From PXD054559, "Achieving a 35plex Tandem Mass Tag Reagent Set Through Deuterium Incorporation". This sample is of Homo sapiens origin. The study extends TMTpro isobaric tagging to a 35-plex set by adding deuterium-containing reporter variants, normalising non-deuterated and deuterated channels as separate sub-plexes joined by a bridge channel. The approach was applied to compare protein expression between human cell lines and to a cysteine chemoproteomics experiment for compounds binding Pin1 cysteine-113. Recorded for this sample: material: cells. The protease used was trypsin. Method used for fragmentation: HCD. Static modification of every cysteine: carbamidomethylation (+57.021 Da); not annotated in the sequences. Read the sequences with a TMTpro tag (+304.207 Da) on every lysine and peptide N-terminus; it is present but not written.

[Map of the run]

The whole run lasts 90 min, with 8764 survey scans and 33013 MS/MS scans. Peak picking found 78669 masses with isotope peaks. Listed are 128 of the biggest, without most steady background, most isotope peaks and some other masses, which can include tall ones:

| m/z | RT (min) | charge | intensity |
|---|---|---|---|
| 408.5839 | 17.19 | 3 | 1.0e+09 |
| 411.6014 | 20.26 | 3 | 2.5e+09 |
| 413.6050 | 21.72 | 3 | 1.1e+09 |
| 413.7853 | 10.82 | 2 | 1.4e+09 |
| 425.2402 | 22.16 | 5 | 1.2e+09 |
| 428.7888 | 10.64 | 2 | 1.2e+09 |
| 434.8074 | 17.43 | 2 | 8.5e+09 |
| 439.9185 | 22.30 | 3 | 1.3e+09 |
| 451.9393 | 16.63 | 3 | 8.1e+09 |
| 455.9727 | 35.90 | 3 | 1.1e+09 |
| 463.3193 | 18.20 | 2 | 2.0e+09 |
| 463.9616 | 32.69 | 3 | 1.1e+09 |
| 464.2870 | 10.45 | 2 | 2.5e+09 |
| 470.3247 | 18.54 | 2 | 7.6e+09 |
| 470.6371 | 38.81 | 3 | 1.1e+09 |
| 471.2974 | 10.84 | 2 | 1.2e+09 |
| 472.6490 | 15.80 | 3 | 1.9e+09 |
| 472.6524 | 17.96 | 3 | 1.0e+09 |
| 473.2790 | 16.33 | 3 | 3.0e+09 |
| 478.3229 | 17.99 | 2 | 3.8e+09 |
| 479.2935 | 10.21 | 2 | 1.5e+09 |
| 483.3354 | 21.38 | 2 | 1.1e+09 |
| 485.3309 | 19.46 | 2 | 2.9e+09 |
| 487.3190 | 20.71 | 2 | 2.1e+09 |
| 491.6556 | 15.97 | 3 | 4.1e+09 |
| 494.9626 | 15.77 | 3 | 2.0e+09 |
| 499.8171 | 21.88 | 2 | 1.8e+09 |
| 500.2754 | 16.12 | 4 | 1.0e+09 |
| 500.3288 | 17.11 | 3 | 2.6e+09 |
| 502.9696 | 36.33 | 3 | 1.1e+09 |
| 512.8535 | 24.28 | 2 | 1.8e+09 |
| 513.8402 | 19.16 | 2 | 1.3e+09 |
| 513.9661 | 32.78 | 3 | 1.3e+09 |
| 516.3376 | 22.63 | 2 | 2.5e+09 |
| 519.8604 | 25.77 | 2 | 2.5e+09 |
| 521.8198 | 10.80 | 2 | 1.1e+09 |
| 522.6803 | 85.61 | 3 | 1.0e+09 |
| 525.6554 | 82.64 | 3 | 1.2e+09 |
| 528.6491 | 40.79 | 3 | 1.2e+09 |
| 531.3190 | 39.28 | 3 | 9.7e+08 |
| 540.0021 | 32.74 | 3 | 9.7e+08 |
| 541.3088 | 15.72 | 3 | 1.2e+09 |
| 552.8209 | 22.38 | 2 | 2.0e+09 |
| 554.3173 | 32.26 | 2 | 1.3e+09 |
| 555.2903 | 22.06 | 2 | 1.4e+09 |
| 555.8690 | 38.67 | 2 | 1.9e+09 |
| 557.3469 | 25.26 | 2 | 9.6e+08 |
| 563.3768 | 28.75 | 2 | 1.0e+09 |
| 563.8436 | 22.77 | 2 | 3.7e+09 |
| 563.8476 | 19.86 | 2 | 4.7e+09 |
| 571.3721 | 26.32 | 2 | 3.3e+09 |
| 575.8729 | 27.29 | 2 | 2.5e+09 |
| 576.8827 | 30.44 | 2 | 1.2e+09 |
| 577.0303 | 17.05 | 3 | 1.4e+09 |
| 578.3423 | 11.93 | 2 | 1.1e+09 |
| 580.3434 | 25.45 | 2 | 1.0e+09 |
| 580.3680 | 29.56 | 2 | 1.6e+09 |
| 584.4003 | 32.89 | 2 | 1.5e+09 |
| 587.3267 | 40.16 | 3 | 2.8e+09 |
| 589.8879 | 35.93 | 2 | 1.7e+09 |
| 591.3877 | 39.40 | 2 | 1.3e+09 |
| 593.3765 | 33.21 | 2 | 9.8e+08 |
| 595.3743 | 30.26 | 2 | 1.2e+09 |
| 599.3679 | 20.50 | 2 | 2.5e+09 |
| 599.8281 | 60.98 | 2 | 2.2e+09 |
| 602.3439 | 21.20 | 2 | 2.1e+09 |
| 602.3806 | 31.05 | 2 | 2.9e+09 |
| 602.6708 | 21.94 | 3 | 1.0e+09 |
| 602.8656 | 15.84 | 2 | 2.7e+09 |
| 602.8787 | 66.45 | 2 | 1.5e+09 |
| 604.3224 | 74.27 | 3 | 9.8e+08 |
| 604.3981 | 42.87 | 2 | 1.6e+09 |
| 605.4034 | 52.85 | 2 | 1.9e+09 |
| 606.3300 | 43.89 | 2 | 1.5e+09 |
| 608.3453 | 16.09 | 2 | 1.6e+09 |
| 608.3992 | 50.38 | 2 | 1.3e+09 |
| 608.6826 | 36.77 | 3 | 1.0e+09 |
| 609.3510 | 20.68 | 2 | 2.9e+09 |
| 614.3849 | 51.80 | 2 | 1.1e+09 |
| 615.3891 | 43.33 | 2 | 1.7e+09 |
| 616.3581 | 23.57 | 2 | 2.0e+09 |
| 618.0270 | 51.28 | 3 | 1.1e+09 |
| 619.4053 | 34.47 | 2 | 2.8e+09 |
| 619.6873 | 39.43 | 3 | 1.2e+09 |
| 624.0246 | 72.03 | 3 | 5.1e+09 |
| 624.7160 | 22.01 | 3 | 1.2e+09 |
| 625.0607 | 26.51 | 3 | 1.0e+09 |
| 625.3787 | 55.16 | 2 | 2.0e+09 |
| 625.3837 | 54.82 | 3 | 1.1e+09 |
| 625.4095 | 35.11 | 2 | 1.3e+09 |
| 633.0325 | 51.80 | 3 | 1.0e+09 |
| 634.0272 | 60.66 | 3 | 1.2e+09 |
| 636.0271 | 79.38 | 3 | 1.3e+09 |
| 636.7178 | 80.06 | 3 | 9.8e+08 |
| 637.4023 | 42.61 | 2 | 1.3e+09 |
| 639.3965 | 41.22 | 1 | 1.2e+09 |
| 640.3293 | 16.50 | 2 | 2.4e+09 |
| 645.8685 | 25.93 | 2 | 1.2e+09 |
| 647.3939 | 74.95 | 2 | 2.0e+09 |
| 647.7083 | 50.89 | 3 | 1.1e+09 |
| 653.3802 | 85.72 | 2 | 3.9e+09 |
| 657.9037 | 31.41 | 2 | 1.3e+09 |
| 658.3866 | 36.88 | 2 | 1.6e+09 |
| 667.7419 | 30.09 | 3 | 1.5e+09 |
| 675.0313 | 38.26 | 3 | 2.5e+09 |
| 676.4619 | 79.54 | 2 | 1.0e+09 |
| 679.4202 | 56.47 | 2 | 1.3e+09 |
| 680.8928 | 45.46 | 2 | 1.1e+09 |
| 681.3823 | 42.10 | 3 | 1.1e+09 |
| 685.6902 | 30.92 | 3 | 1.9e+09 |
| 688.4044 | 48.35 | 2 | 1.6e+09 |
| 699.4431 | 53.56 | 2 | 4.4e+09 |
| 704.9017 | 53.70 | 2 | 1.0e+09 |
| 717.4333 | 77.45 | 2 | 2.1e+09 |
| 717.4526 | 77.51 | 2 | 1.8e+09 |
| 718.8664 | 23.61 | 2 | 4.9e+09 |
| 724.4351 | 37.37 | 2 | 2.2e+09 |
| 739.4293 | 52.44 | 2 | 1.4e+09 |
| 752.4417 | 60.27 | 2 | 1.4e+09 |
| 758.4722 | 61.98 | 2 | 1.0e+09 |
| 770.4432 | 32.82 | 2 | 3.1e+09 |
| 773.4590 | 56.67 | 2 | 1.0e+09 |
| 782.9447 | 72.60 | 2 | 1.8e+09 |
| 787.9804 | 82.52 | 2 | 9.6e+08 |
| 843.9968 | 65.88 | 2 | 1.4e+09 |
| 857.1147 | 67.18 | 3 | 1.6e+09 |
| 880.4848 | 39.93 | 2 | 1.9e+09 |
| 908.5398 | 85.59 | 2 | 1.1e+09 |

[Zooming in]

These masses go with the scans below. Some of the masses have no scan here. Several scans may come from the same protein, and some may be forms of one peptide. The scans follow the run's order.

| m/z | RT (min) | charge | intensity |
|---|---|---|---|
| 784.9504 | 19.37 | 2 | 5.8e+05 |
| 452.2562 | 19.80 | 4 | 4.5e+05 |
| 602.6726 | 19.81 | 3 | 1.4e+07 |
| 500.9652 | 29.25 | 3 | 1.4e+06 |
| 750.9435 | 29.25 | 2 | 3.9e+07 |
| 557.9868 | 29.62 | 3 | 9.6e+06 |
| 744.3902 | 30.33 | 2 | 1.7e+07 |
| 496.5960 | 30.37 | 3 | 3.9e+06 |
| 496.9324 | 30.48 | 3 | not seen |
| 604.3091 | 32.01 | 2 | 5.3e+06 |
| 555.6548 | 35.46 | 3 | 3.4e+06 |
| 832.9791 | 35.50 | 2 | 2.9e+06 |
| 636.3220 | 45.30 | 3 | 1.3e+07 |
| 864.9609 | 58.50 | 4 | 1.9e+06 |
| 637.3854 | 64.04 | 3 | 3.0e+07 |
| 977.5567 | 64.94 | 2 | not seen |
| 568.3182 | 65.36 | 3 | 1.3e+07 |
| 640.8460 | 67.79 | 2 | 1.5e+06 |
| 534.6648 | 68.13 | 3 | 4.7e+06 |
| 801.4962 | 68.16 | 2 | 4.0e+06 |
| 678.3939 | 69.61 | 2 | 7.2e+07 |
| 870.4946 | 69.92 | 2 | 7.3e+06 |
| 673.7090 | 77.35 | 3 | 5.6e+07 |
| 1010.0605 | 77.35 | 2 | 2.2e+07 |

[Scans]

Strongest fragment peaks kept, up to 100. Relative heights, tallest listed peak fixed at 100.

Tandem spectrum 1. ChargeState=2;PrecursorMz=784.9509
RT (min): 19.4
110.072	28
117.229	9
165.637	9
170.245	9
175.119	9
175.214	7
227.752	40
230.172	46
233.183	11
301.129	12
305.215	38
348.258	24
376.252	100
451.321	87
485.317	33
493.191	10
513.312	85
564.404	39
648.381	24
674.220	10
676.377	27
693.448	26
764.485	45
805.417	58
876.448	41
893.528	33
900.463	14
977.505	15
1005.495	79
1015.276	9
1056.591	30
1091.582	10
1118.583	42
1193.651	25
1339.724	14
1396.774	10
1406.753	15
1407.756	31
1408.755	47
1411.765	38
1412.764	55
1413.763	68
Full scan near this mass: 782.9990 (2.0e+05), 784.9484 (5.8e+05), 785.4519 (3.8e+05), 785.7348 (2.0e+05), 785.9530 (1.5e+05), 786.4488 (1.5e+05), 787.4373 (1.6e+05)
Assignments:
y1 +K 451.321
y2 +I 564.404
y3 +E 693.448
y4 +A 764.485
y5 +E 893.528
y6 +Y 1056.591
y7 +H 1193.651
b1 +A 376.252
b2 +H 513.312
b3 +Y 676.377
b4 +E 805.417
b5 +A 876.448
b6 +E 1005.495
b7 +I 1118.583
a1 348.258
a2 485.317
a3 648.381
a6 977.505
HY internal 301.129
YEAE internal 493.191
imm. H 110.072
cleaved tag 305.215
Leading candidate: AHYEAEIK (confidence 99%)

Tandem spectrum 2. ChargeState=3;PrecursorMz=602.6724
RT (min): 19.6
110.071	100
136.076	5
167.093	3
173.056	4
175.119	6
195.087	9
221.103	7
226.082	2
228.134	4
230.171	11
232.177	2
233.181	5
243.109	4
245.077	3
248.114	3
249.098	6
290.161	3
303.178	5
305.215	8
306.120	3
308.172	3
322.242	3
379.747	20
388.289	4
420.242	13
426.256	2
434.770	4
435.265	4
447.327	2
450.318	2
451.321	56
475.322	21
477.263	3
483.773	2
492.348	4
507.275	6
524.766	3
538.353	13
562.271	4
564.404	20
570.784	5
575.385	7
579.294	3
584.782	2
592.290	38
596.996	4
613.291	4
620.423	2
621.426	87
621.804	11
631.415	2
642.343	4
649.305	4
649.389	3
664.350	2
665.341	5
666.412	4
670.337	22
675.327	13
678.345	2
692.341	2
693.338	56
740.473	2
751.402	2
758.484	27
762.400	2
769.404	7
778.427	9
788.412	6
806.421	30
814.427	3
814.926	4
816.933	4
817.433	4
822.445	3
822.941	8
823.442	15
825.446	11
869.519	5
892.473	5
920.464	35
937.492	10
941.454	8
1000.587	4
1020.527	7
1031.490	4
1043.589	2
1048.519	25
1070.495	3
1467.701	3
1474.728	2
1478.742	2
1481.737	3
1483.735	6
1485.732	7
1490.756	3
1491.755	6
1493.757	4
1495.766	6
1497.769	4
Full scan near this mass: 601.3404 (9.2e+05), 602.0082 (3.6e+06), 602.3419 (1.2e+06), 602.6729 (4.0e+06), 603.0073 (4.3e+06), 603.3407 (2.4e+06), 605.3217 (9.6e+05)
Assignments:
y1 +K 451.321
y2 +I 564.404
y3 +G 621.426
y4 +H 758.484
y4(2+) 379.747
y6 +NQ 1000.587
b1 +D 420.242
b2 +G 477.263
b3 +D 592.290
b4 +T 693.338
b5 +L 806.421
b6 +N 920.464
b7 +Q 1048.519
b9(2+) +HG 621.804
b10(2+) +I 678.345
y4-H2O 740.473
y5-NH3 869.519
y5-NH3(2+) 435.265
b4-H2O 675.327
b5-H2O 788.412
b7-NH3 1031.490
b8-NH3(2+) 584.782
b9-NH3(2+) 613.291
a4 665.341
a5 778.427
a6 892.473
a7 1020.527
p-NH3(3+) 596.996
HG-CO internal 167.093
GD internal 173.056
HG internal 195.087
LN internal 228.134
NQ internal 243.109
HGI internal 308.172
imm. H 110.071
cleaved tag 305.215
Leading candidate: DGDTLNQHGIK (confidence 99%)

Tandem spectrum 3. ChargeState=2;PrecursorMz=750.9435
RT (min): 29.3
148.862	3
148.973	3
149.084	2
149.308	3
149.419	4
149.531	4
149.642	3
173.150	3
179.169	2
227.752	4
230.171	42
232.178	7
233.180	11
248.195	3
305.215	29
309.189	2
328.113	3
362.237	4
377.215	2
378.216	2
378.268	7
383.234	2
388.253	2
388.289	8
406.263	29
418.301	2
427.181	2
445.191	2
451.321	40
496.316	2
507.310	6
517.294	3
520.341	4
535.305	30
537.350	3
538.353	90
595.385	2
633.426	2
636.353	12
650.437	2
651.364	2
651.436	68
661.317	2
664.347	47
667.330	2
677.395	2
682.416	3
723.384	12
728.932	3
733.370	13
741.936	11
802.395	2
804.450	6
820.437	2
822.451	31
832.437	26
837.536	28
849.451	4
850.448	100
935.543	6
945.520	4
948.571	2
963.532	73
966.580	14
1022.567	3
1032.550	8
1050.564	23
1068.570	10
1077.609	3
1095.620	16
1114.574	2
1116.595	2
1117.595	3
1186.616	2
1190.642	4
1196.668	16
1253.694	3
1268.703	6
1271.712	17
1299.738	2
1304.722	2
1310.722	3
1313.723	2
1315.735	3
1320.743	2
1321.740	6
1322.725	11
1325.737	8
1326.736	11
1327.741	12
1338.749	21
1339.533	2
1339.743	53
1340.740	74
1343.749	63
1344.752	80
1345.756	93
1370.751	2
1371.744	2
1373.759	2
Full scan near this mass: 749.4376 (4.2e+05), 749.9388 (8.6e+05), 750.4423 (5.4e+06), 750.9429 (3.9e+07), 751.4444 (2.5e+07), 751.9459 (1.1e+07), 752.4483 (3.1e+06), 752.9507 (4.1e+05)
Assignments:
y1 +K 451.321
y2 +S 538.353
y3 +I 651.436
y5 +SV 837.536
y6 +E 966.580
y7 +E 1095.620
b1 +T 406.263
b2 +E 535.305
b3 +E 664.347
b5 +SV 850.448
b6 +I 963.532
b7 +S 1050.564
y2-H2O 520.341
y3-H2O 633.426
y6-H2O 948.571
y7-H2O 1077.609
b2-H2O 517.294
b4-H2O 733.370
b5-H2O 832.437
b6-H2O 945.520
b7-H2O 1032.550
a1 378.268
a2 507.310
a3 636.353
a5 822.451
a6 935.543
a7 1022.567
p-H2O(2+) 741.936
EESV internal 445.191
cleaved tag 305.215
Leading candidate: TEESVISK (confidence 99%)

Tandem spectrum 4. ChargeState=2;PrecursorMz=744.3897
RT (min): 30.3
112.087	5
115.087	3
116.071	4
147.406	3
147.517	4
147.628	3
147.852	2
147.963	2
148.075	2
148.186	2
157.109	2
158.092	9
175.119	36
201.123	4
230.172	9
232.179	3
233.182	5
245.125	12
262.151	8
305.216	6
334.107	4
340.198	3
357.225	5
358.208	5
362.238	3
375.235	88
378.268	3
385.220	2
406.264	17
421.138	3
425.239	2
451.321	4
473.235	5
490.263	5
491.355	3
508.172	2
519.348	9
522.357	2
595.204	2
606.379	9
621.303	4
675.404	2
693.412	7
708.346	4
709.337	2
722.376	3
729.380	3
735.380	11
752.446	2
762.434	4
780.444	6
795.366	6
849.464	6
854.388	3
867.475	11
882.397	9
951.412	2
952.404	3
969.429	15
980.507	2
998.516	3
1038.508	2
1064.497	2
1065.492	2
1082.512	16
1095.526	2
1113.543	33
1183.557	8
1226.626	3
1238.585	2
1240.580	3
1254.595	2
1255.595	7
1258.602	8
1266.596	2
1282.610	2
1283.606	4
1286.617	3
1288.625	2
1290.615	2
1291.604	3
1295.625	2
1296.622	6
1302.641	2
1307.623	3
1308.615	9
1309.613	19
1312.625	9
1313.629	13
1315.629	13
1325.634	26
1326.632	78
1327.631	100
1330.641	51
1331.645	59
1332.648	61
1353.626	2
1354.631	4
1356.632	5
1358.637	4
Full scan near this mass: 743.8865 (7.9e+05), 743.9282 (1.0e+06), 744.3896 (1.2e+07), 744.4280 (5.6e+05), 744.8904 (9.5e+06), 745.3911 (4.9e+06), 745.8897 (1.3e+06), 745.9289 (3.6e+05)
Assignments:
y1 +R 175.119
y2 +S 262.151
y3 +L 375.235
y4 +D 490.263
y5 +M 621.303
y7 +SS 795.366
y8 +S 882.397
y9 +S 969.429
y10 +L 1082.512
b1 +T 406.264
b2 +L 519.348
b3 +S 606.379
b4 +S 693.412
b5 +S 780.444
b6 +S 867.475
b7 +M 998.516
b8 +D 1113.543
b9 +L 1226.626
y1-H2O 157.109
y1-NH3 158.092
y2-NH3 245.125
y3-H2O 357.225
y3-NH3 358.208
y4-NH3 473.235
y9-H2O 951.412
y9-NH3 952.404
y10-H2O 1064.497
y10-NH3 1065.492
b4-H2O 675.404
b5-H2O 762.434
b6-H2O 849.464
b7-H2O 980.507
b8-H2O 1095.526
a1 378.268
a2 491.355
a5 752.446
p-H2O(2+) 735.380
SMD internal 334.107
SSMD internal 421.138
imm. R-NH3 112.087
cleaved tag 305.216
Leading candidate: TLSSSSMDLSR (confidence 99%)

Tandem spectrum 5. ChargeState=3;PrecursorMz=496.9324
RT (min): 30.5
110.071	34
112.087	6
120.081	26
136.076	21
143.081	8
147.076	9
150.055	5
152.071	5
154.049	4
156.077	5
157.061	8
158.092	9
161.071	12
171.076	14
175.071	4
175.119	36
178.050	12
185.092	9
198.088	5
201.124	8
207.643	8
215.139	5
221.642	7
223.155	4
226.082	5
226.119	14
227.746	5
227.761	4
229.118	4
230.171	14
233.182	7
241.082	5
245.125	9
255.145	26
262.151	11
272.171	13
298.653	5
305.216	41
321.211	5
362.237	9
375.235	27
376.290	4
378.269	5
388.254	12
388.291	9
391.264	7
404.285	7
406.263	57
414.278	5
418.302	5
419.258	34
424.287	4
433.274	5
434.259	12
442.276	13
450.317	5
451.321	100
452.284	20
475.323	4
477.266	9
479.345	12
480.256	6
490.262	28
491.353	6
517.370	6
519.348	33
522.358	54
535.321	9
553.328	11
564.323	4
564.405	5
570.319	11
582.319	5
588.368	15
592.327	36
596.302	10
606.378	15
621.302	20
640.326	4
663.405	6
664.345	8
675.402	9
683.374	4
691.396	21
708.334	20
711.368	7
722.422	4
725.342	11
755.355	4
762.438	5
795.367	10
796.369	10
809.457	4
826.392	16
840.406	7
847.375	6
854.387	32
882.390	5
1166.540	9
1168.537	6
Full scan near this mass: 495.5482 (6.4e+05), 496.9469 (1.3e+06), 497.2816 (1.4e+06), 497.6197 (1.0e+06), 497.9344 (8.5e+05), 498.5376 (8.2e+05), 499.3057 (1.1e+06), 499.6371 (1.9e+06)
Assignments:
y1 +R 175.119
y2 +S 262.151
y3 +L 375.235
y4 +D 490.262
y5 +M 621.302
y6 +S 708.334
y7 +S 795.367
y8 +S 882.390
b1 +T 406.263
b2 +L 519.348
b3 +S 606.378
y1-NH3 158.092
y2-NH3 245.125
b3-H2O 588.368
b4-H2O 675.402
b5-H2O 762.438
a1 378.269
a2 491.353
imm. R-NH3 112.087
cleaved tag 305.216
y7 isotope 796.369
Leading candidate: TLSSSSMDLSR with an M+1 precursor (confidence 99%)

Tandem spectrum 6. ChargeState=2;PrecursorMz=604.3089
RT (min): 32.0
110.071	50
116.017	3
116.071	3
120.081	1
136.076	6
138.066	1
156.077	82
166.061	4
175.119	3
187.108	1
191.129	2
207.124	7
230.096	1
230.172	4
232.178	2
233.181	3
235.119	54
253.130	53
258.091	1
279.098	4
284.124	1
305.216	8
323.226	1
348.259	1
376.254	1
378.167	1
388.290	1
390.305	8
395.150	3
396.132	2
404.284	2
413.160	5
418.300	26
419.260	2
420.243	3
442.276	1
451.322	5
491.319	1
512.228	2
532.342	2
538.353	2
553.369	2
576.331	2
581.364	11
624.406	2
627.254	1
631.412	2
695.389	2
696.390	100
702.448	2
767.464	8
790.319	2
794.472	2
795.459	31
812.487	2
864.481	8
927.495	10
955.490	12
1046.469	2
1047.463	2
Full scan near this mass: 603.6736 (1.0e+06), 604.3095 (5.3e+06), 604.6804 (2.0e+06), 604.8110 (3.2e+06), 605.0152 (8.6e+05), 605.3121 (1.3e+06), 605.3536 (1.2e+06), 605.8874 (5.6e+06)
Assignments:
y1 +H 156.077
y2 +P 253.130
y3 +C 413.160
y4 +V 512.228
y5 +D 627.254
y6 +Y 790.319
b1 +L 418.300
b2 +Y 581.364
b3 +D 696.390
b4 +V 795.459
b5 +C 955.490
y1-H2O 138.066
y2-H2O 235.119
y3-H2O 395.150
a1 390.305
a2 553.369
a4 767.464
a5 927.495
CP-CO internal 230.096
CP internal 258.091
YD internal 279.098
YDV internal 378.167
imm. H 110.071
imm. Y 136.076
cleaved tag 305.216
Leading candidate: LYDVCPH (confidence 99%)

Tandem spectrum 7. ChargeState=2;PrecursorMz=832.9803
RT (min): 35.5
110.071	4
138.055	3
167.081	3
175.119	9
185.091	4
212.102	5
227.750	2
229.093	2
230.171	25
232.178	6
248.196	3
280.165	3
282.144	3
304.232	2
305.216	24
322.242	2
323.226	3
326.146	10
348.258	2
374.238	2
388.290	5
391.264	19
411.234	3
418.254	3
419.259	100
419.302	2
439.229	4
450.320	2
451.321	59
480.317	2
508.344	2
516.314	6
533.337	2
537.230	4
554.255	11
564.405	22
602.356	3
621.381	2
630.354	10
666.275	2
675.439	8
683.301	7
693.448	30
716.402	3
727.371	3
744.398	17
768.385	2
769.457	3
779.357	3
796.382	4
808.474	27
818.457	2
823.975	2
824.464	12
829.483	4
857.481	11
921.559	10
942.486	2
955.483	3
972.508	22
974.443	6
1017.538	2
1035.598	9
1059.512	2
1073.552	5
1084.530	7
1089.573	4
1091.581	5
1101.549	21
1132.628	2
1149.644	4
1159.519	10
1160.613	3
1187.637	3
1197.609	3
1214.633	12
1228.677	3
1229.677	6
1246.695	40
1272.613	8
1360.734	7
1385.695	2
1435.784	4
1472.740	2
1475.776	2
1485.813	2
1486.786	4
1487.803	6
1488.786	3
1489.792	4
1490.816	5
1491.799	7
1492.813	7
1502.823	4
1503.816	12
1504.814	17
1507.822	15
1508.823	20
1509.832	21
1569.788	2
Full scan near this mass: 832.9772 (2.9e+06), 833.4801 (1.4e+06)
Assignments:
y1 +K 451.321
y2 +I 564.405
y3 +E 693.448
y4 +D 808.474
y5 +L 921.559
y6 +N 1035.598
y7 +N 1149.644
y8 +P 1246.695
b1 +N 419.259
b2 +P 516.314
b3 +N 630.354
b4 +N 744.398
b5 +L 857.481
b6 +D 972.508
b7 +E 1101.549
b8 +I 1214.633
y3-H2O 675.439
y7-NH3 1132.628
y8-H2O 1228.677
y8-NH3 1229.677
b4-NH3 727.371
b6-NH3 955.483
b7-NH3 1084.530
b8-NH3 1197.609
a1 391.264
a3 602.356
a4 716.402
a5 829.483
a7 1073.552
p-H2O(2+) 823.975
p-NH3(2+) 824.464
PN internal 212.102
NN internal 229.093
PNN internal 326.146
PNNL internal 439.229
PNNLD internal 554.255
PNNLDE internal 683.301
cleaved tag 305.216
Leading candidate: NPNNLDEIK (confidence 99%)

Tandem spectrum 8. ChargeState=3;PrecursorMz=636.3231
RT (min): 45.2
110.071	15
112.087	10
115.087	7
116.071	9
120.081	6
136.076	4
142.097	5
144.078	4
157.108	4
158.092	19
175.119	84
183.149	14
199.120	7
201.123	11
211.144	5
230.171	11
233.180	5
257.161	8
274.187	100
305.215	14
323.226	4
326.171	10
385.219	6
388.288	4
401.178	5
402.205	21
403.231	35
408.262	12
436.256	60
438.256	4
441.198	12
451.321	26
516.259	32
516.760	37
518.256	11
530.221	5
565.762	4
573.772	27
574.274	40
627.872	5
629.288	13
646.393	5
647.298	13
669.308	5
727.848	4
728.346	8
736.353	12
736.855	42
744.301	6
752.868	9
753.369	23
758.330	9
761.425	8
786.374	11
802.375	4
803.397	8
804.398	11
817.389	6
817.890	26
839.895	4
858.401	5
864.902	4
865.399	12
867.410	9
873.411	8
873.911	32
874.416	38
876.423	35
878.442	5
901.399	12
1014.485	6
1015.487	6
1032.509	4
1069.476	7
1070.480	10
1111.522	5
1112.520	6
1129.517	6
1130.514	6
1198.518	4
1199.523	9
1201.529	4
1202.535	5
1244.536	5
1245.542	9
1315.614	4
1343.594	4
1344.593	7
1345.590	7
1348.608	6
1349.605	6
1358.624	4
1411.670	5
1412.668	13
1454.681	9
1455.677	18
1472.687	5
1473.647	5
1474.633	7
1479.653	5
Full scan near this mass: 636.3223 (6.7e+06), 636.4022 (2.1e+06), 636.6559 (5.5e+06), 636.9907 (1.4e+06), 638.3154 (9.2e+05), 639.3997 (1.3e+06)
Assignments:
y1 +R 175.119
y2 +V 274.187
y3 +E 403.231
y4 +D 518.256
y5 +E 647.298
y6 +R 803.397
y6(2+) 402.205
y8(2+) +LD 516.259
y9(2+) +D 573.772
y12(2+) +PLD 736.353
b1 +M 436.256
b3 +PL 646.393
b4 +D 761.425
b10(2+) 752.868
b11(2+) +E 817.389
y1-H2O 157.108
y1-NH3 158.092
y2-NH3 257.161
y3-H2O 385.219
y5-H2O 629.288
y6-NH3 786.374
y7-NH3 901.399
y8-NH3 1014.485
y9-NH3 1129.517
y10-NH3 1244.536
y12-NH3 1454.681
y12-NH3(2+) 727.848
b12-NH3(2+) 858.401
a1 408.262
PL-CO internal 183.149
PL internal 211.144
PLD internal 326.171
DRE internal 401.178
PLDD internal 441.198
REDE internal 530.221
PLDDLD internal 669.308
imm. R-NH3 112.087
cleaved tag 305.215
y8(2+) isotope 516.760
y8-NH3 isotope 1015.487
y9-NH3 isotope 1130.514
Leading candidate: MPLDDLDREDEVR (confidence 99%)

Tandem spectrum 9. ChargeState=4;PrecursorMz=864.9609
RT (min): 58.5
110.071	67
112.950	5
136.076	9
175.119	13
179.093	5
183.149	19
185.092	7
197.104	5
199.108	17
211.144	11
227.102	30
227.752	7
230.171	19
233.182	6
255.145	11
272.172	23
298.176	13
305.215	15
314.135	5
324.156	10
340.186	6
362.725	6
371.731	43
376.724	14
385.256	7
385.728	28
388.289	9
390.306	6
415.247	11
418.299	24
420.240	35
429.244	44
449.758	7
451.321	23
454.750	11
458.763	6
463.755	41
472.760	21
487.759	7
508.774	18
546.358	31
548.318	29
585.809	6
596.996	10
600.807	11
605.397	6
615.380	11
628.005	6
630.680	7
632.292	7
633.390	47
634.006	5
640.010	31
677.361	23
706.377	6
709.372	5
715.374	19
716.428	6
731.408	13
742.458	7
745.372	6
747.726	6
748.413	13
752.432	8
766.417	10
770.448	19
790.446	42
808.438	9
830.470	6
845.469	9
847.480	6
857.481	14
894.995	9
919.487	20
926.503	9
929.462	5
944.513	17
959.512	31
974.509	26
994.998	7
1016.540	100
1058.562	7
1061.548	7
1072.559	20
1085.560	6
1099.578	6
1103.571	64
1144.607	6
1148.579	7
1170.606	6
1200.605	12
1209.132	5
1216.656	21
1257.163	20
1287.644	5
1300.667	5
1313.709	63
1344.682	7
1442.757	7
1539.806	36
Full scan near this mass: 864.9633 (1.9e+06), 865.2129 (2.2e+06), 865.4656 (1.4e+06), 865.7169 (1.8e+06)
Assignments:
y1 +R 175.119
y2 +P 272.172
y3 +I 385.256
y4 +Y 548.318
y5 +E 677.361
y6 +L 790.446
y7 +E 919.487
y8 +P 1016.540
y8(2+) 508.774
y9 +S 1103.571
y10 +L 1216.656
y11 +P 1313.709
y12 +E 1442.757
y13 +P 1539.806
y19(2+) 1257.163
y20(2+) +S 1300.667
b1 +L 418.299
b2 +Q 546.358
b3 +S 633.390
b4 +H 770.448
b4(2+) 385.728
b5 +S 857.481
b5(2+) 429.244
b6 +S 944.513
b6(2+) 472.760
b8 +PE 1170.606
b8(2+) 585.809
b10(2+) +GK 830.470
b11(2+) +E 894.995
b11(3+) 596.996
b12(2+) +E 959.512
b12(3+) 640.010
b14(2+) +PE 1072.559
b14(3+) 715.374
b15(3+) +P 747.726
y2-NH3 255.145
y9-H2O 1085.560
b3-H2O 615.380
b4-H2O 752.432
b4-H2O(2+) 376.724
b5-H2O(2+) 420.240
b6-H2O 926.503
b6-H2O(2+) 463.755
a1 390.306
a3 605.397
a4 742.458
PL-CO internal 183.149
SP internal 185.092
PE-CO internal 199.108
PL internal 211.144
PE internal 227.102
PLS internal 298.176
SPE internal 314.135
PEP internal 324.156
EPL internal 340.186
PELEY internal 632.292
PEGK internal 716.428
PELEYI internal 745.372
EGKE internal 748.413
PEGKE internal 845.469
PEGKEE internal 974.509
imm. H 110.071
imm. Y 136.076
cleaved tag 305.215
Leading candidate: LQSHSSPEGKEEPEPLSPELEYIPR (confidence 99%)

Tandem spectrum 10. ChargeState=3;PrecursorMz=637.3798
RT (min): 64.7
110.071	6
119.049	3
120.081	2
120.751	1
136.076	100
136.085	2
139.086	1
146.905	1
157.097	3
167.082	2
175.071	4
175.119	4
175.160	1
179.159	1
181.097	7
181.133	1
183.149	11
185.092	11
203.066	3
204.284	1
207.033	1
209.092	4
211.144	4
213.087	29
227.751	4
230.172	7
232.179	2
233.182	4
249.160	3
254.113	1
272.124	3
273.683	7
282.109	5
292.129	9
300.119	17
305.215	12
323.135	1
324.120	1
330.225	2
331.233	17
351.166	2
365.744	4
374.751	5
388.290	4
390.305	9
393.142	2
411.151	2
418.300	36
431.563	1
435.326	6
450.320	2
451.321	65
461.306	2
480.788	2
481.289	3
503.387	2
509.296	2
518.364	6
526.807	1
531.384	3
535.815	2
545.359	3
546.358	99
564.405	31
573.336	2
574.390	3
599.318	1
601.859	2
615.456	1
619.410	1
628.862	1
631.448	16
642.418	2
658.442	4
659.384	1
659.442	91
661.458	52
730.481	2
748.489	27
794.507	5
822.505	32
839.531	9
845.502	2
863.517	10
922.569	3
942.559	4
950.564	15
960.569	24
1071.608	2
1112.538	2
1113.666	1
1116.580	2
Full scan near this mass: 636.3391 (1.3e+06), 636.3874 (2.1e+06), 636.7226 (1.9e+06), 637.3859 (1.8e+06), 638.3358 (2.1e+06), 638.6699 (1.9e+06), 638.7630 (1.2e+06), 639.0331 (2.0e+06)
Assignments:
y1 +K 451.321
y2 +L 564.405
y3 +P 661.458
y3(2+) 331.233
y4 +S 748.489
y4(2+) 374.751
y5 +D 863.517
y6 +P 960.569
y6(2+) 480.788
b1 +L 418.300
b2 +Q 546.358
b3 +I 659.442
b4 +Y 822.505
b5 +Q 950.564
y4-H2O 730.481
y4-H2O(2+) 365.744
y5-H2O 845.502
y6-H2O 942.559
y7-NH3 1071.608
y7-H2O(2+) 535.815
b3-NH3 642.418
a1 390.305
a2 518.364
a3 631.448
a4 794.507
a5 922.569
SP-CO internal 157.097
SP-H2O internal 167.082
DS-CO internal 175.071
PL-CO internal 183.149
SP internal 185.092
DS internal 203.066
PL internal 211.144
PD internal 213.087
PDS-H2O internal 282.109
YQ internal 292.129
PDS internal 300.119
imm. Y 136.076
cleaved tag 305.215
Leading candidate: LQIYQPDSPLK (confidence 99%)

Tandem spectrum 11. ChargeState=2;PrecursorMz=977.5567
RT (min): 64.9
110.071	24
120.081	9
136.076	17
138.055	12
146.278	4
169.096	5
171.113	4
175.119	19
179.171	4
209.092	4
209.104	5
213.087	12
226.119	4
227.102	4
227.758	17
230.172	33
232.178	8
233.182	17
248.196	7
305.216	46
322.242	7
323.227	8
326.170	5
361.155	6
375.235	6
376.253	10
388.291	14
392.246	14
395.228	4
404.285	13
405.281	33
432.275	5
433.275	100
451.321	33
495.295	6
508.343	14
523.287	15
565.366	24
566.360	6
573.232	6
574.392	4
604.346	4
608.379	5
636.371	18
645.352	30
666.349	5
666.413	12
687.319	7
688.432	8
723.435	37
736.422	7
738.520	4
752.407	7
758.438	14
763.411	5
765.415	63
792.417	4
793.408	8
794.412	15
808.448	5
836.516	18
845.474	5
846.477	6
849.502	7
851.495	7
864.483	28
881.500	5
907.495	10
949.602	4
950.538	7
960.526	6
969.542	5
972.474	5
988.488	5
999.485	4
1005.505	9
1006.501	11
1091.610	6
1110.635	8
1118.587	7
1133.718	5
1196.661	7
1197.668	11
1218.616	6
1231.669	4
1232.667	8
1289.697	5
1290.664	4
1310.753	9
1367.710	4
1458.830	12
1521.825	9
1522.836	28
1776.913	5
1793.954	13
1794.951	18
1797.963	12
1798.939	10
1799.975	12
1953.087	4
Assignments:
y1 +K 451.321
y2 +G 508.343
y3 +G 565.366
y4 +T 666.413
y5 +G 723.435
y6 +L 836.516
y7 +I 949.602
y9 +SC 1196.661
y12 +PDI 1521.825
b1 +Q 433.275
b3 +PD 645.352
b4 +I 758.438
b5 +S 845.474
b6 +C 1005.505
b7 +I 1118.587
b8 +L 1231.669
y8-H2O 1091.610
y12-H2O(2+) 752.407
b6-NH3 988.488
a1 405.281
PDI internal 326.170
ISC internal 361.155
PDISC internal 573.232
cleaved tag 305.216
b5 isotope 846.477
b6 isotope 1006.501
Leading candidate: QPDISCILGTGGK (confidence 99%)

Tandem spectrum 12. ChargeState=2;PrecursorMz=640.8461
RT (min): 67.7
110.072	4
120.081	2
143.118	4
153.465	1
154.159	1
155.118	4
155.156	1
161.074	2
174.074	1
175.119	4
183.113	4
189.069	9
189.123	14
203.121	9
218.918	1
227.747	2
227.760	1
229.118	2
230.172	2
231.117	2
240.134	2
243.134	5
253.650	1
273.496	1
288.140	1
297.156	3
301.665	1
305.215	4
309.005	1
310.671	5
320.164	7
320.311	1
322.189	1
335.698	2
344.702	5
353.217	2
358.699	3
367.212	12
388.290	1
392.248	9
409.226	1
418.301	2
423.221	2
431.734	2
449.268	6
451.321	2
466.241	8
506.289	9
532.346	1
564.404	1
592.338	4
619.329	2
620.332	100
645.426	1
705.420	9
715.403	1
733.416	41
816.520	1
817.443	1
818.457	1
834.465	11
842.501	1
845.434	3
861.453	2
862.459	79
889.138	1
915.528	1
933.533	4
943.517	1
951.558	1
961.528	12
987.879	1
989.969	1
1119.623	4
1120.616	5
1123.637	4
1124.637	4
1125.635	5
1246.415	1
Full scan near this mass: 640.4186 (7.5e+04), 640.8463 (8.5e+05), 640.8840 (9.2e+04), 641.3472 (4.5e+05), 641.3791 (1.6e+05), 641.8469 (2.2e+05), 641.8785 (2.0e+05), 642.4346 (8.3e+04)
Assignments:
y2 +GL 189.123
y3 +M 320.164
b1 +S 392.248
b2 +G 449.268
b3 +G 506.289
b4 +N 620.332
b5 +L 733.416
b6 +E 862.459
b7 +V 961.528
b5-H2O 715.403
b6-NH3 845.434
b7-H2O 943.517
a4 592.338
a5 705.420
a6 834.465
a7 933.533
MG-CO internal 161.074
MG internal 189.069
VM-CO internal 203.121
EV internal 229.118
VM internal 231.117
LE internal 243.134
VMG internal 288.140
cleaved tag 305.215
Leading candidate: SGGNLEVMGL (confidence 99%)

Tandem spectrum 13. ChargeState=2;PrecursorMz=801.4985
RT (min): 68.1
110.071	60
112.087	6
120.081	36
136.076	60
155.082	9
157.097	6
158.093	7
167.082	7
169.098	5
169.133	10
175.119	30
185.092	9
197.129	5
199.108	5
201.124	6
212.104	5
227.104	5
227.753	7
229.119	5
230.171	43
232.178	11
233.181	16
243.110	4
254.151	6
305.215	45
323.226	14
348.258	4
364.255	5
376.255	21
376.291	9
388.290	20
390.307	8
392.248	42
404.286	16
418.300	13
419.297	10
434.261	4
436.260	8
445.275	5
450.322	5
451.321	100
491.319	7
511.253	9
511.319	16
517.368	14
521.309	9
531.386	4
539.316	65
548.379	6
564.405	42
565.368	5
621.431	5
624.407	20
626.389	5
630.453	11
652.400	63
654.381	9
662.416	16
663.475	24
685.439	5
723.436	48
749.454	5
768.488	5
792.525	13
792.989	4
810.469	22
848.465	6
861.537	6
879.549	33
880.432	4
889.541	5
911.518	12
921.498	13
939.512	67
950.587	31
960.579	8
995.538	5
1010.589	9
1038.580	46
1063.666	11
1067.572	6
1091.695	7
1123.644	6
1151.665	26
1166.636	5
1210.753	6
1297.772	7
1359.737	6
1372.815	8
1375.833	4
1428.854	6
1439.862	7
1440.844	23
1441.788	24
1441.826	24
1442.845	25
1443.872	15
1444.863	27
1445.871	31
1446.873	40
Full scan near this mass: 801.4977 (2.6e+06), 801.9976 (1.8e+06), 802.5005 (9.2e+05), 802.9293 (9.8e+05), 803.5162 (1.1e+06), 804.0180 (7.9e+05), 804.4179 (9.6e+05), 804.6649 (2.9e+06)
Assignments:
y1 +K 451.321
y2 +L 564.405
y3 +V 663.475
y5 +SE 879.549
y6 +A 950.587
y7 +I 1063.666
b1 +S 392.248
b2 +F 539.316
b3 +I 652.400
b4 +A 723.436
b5 +S 810.469
b6 +E 939.512
b7 +V 1038.580
b8 +L 1151.665
y5-H2O 861.537
b2-H2O 521.309
b6-H2O 921.498
a1 364.255
a2 511.319
a3 624.407
a6 911.518
a7 1010.589
EV-CO internal 201.124
EV internal 229.119
imm. F 120.081
cleaved tag 305.215
Leading candidate: SFIASEVLK (confidence 90%)

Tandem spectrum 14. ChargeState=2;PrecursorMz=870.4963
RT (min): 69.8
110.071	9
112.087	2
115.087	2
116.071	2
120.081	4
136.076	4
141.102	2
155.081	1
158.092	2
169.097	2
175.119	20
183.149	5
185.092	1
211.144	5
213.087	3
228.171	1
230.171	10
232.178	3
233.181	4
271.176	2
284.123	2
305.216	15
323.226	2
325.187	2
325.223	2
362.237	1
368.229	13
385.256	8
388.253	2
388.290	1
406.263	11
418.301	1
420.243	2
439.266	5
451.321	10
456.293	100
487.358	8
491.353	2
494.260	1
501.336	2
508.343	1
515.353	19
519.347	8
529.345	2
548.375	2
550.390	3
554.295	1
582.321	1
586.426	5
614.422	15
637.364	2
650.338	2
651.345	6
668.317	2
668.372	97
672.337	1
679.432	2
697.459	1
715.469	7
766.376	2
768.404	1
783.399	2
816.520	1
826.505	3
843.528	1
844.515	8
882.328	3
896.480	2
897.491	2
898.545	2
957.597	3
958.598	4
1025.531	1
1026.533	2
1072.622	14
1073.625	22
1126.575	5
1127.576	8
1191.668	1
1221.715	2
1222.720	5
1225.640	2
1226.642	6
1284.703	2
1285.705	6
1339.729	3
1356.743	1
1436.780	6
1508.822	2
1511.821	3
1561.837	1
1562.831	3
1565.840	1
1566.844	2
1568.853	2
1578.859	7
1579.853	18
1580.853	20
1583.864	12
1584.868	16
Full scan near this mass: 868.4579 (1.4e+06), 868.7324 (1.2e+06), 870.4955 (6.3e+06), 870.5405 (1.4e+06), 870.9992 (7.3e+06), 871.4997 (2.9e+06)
Assignments:
y1 +R 175.119
y3 +PI 385.256
y4 +A 456.293
y6 +PD 668.372
y7 +D 783.399
y8 +L 896.480
y9 +E 1025.531
y10 +T 1126.575
y11 +V 1225.640
b2 +PL 515.353
b3 +V 614.422
b4 +T 715.469
b5 +E 844.515
b6 +L 957.597
b7 +D 1072.622
b9 +PD 1284.703
y1-NH3 158.092
y2-NH3 271.176
y3-NH3 368.229
y4-NH3 439.266
y5-NH3 554.295
y6-NH3 651.345
y7-NH3 766.376
b4-H2O 697.459
b5-H2O 826.505
a2 487.358
a3 586.426
a5 816.520
AP-CO internal 141.102
AP internal 169.097
PI-CO internal 183.149
DP-CO internal 185.092
PI internal 211.144
DP internal 213.087
PDA internal 284.123
PDAPI internal 494.260
imm. R-NH3 112.087
cleaved tag 305.216
b6 isotope 958.598
y9 isotope 1026.533
Leading candidate: PLVTELDPDAPIR (confidence 99%)

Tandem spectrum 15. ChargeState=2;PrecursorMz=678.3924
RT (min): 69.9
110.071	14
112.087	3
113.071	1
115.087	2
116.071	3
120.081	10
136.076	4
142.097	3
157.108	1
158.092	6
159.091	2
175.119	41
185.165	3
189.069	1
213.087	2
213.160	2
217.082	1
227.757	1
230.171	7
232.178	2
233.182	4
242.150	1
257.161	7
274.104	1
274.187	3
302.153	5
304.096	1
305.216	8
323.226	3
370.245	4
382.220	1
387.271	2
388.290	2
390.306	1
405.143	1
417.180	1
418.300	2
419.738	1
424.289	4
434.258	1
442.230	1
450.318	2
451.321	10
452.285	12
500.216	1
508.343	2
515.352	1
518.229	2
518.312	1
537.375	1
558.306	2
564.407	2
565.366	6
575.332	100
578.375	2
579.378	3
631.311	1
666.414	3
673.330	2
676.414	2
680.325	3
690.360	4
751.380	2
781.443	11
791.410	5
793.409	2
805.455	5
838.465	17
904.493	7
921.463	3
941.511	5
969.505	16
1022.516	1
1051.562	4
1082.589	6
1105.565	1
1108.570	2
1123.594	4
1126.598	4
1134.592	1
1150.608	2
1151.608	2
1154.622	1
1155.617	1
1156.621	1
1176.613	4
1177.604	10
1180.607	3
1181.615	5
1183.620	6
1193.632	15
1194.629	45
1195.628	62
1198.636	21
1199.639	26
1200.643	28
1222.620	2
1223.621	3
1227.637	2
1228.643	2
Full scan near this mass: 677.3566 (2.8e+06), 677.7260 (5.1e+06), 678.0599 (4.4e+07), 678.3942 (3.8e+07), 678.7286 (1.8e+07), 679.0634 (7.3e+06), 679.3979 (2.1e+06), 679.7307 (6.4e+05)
Assignments:
y1 +R 175.119
y2 +V 274.187
y3 +L 387.271
y4 +M 518.312
y5 +G 575.332
y6 +D 690.360
y7 +T 791.410
y8 +L 904.493
b1 +F 452.285
b2 +L 565.366
b3 +T 666.414
b4 +D 781.443
b5 +G 838.465
b6 +M 969.505
b7 +L 1082.589
y1-H2O 157.108
y1-NH3 158.092
y2-NH3 257.161
y3-NH3 370.245
y5-NH3 558.306
y6-NH3 673.330
a1 424.289
a2 537.375
a6 941.511
LV-CO internal 185.165
GM internal 189.069
LV internal 213.160
TD internal 217.082
TDG internal 274.104
GML internal 302.153
DGM internal 304.096
TDGM internal 405.143
DGML internal 417.180
imm. R-NH3 112.087
imm. F 120.081
cleaved tag 305.216
Leading candidate: FLTDGMLVR (confidence 90%)

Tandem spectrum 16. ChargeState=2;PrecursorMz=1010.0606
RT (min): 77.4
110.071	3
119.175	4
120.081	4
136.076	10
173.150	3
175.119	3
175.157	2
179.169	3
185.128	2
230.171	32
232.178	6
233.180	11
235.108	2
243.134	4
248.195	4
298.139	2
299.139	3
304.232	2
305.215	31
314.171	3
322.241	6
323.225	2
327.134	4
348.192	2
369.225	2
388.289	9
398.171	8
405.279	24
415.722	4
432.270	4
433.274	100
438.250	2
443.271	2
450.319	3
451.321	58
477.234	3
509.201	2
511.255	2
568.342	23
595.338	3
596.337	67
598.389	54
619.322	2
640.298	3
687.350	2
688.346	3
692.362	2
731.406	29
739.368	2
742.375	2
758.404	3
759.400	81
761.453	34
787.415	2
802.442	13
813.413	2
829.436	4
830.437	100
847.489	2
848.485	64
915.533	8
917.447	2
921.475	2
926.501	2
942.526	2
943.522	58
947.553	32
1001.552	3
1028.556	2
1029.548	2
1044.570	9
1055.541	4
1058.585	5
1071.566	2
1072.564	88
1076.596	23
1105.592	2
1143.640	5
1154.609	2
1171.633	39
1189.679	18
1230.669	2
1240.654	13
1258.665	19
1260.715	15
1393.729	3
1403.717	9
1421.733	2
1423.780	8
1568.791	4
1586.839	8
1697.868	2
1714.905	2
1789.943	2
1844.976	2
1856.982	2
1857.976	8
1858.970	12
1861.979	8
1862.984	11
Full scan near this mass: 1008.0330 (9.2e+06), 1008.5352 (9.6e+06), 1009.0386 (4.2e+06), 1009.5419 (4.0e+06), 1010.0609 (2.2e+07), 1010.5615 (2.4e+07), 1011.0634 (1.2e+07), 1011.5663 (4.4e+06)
Assignments:
y1 +K 451.321
y2 +F 598.389
y3 +Y 761.453
y4 +S 848.485
y5 +V 947.553
y6 +E 1076.596
y7 +L 1189.679
y7(2+) 595.338
y8 +A 1260.715
y9 +Y 1423.780
y10 +Y 1586.839
b1 +Q 433.274
b2 +Y 596.337
b3 +Y 759.400
b4 +A 830.437
b5 +L 943.522
b6 +E 1072.564
b7 +V 1171.633
b8 +S 1258.665
b9 +Y 1421.733
b10 +F 1568.791
y6-H2O 1058.585
b3-NH3 742.375
b4-NH3 813.413
b5-NH3 926.501
b6-NH3 1055.541
b7-NH3 1154.609
b8-H2O 1240.654
b9-H2O 1403.717
a1 405.279
a2 568.342
a3 731.406
a4 802.442
a5 915.533
a6 1044.570
a7 1143.640
a8 1230.669
a9 1393.729
p-NH3(2+) 1001.552
AL internal 185.128
YA internal 235.108
LE internal 243.134
YY-CO internal 299.139
ALE internal 314.171
YY internal 327.134
YAL internal 348.192
YYA internal 398.171
YALE internal 477.234
YYAL internal 511.255
imm. F 120.081
imm. Y 136.076
cleaved tag 305.215
Leading candidate: QYYALEVSYFK (confidence 99%)

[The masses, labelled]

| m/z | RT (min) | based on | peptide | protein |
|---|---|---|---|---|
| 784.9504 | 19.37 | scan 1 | AHYEAEIK | GLMN |
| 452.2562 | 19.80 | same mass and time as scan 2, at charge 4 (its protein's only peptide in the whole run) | DGDTLNQHGIK | UBQLN4 (rests on one peptide) |
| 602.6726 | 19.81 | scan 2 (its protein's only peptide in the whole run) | DGDTLNQHGIK | UBQLN4 (rests on one peptide) |
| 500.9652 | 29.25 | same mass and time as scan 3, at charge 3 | TEESVISK | GLMN |
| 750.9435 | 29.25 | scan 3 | TEESVISK | GLMN |
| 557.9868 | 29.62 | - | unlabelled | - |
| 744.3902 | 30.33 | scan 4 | TLSSSSMDLSR | KLC2 |
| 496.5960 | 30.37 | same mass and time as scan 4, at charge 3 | TLSSSSMDLSR | KLC2 |
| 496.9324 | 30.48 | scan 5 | TLSSSSMDLSR with an M+1 precursor | KLC2 |
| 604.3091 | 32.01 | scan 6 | LYDVCPH | UBE2O |
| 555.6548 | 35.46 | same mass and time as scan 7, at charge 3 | NPNNLDEIK | CEP350 |
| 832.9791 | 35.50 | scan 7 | NPNNLDEIK | CEP350 |
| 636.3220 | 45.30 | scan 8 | MPLDDLDREDEVR | NUP107 |
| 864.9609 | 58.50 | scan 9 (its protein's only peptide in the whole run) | LQSHSSPEGKEEPEPLSPELEYIPR | PNKD (rests on one peptide) |
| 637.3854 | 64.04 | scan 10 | LQIYQPDSPLK | RALGAPA1 |
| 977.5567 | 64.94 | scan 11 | QPDISCILGTGGK | NUP107 |
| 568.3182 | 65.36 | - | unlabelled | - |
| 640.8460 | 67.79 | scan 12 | SGGNLEVMGL | COPS5 |
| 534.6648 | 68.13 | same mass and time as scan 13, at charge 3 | SFIASEVLK | CEP350 |
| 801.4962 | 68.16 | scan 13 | SFIASEVLK | CEP350 |
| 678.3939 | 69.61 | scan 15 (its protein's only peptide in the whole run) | FLTDGMLVR | DHX35 (rests on one peptide) |
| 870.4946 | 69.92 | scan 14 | PLVTELDPDAPIR | NUP107 |
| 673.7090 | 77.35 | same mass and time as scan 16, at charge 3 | QYYALEVSYFK | COPS5 |
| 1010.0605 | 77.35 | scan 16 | QYYALEVSYFK | COPS5 |

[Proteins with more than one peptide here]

- Scans 1 and 3: 2 peptides of Glomulin (GLMN, Q92990). These scans cover residues 327-334 and 518-525 of its 594 residues.
- Scans 7 and 13: 2 peptides of Centrosome-associated protein 350 (CEP350, Q5VT06). These scans cover residues 3014-3031 of its 3117 residues.
- Scans 8, 11 and 14: 3 peptides of Nuclear pore complex protein Nup107 (NUP107, P57740). These scans cover residues 73-85, 318-330 and 333-345 of its 925 residues.
- Scans 12 and 16: 2 peptides of COP9 signalosome complex subunit 5 (COPS5, Q92905). These scans cover residues 71-80 and 220-230 of its 334 residues.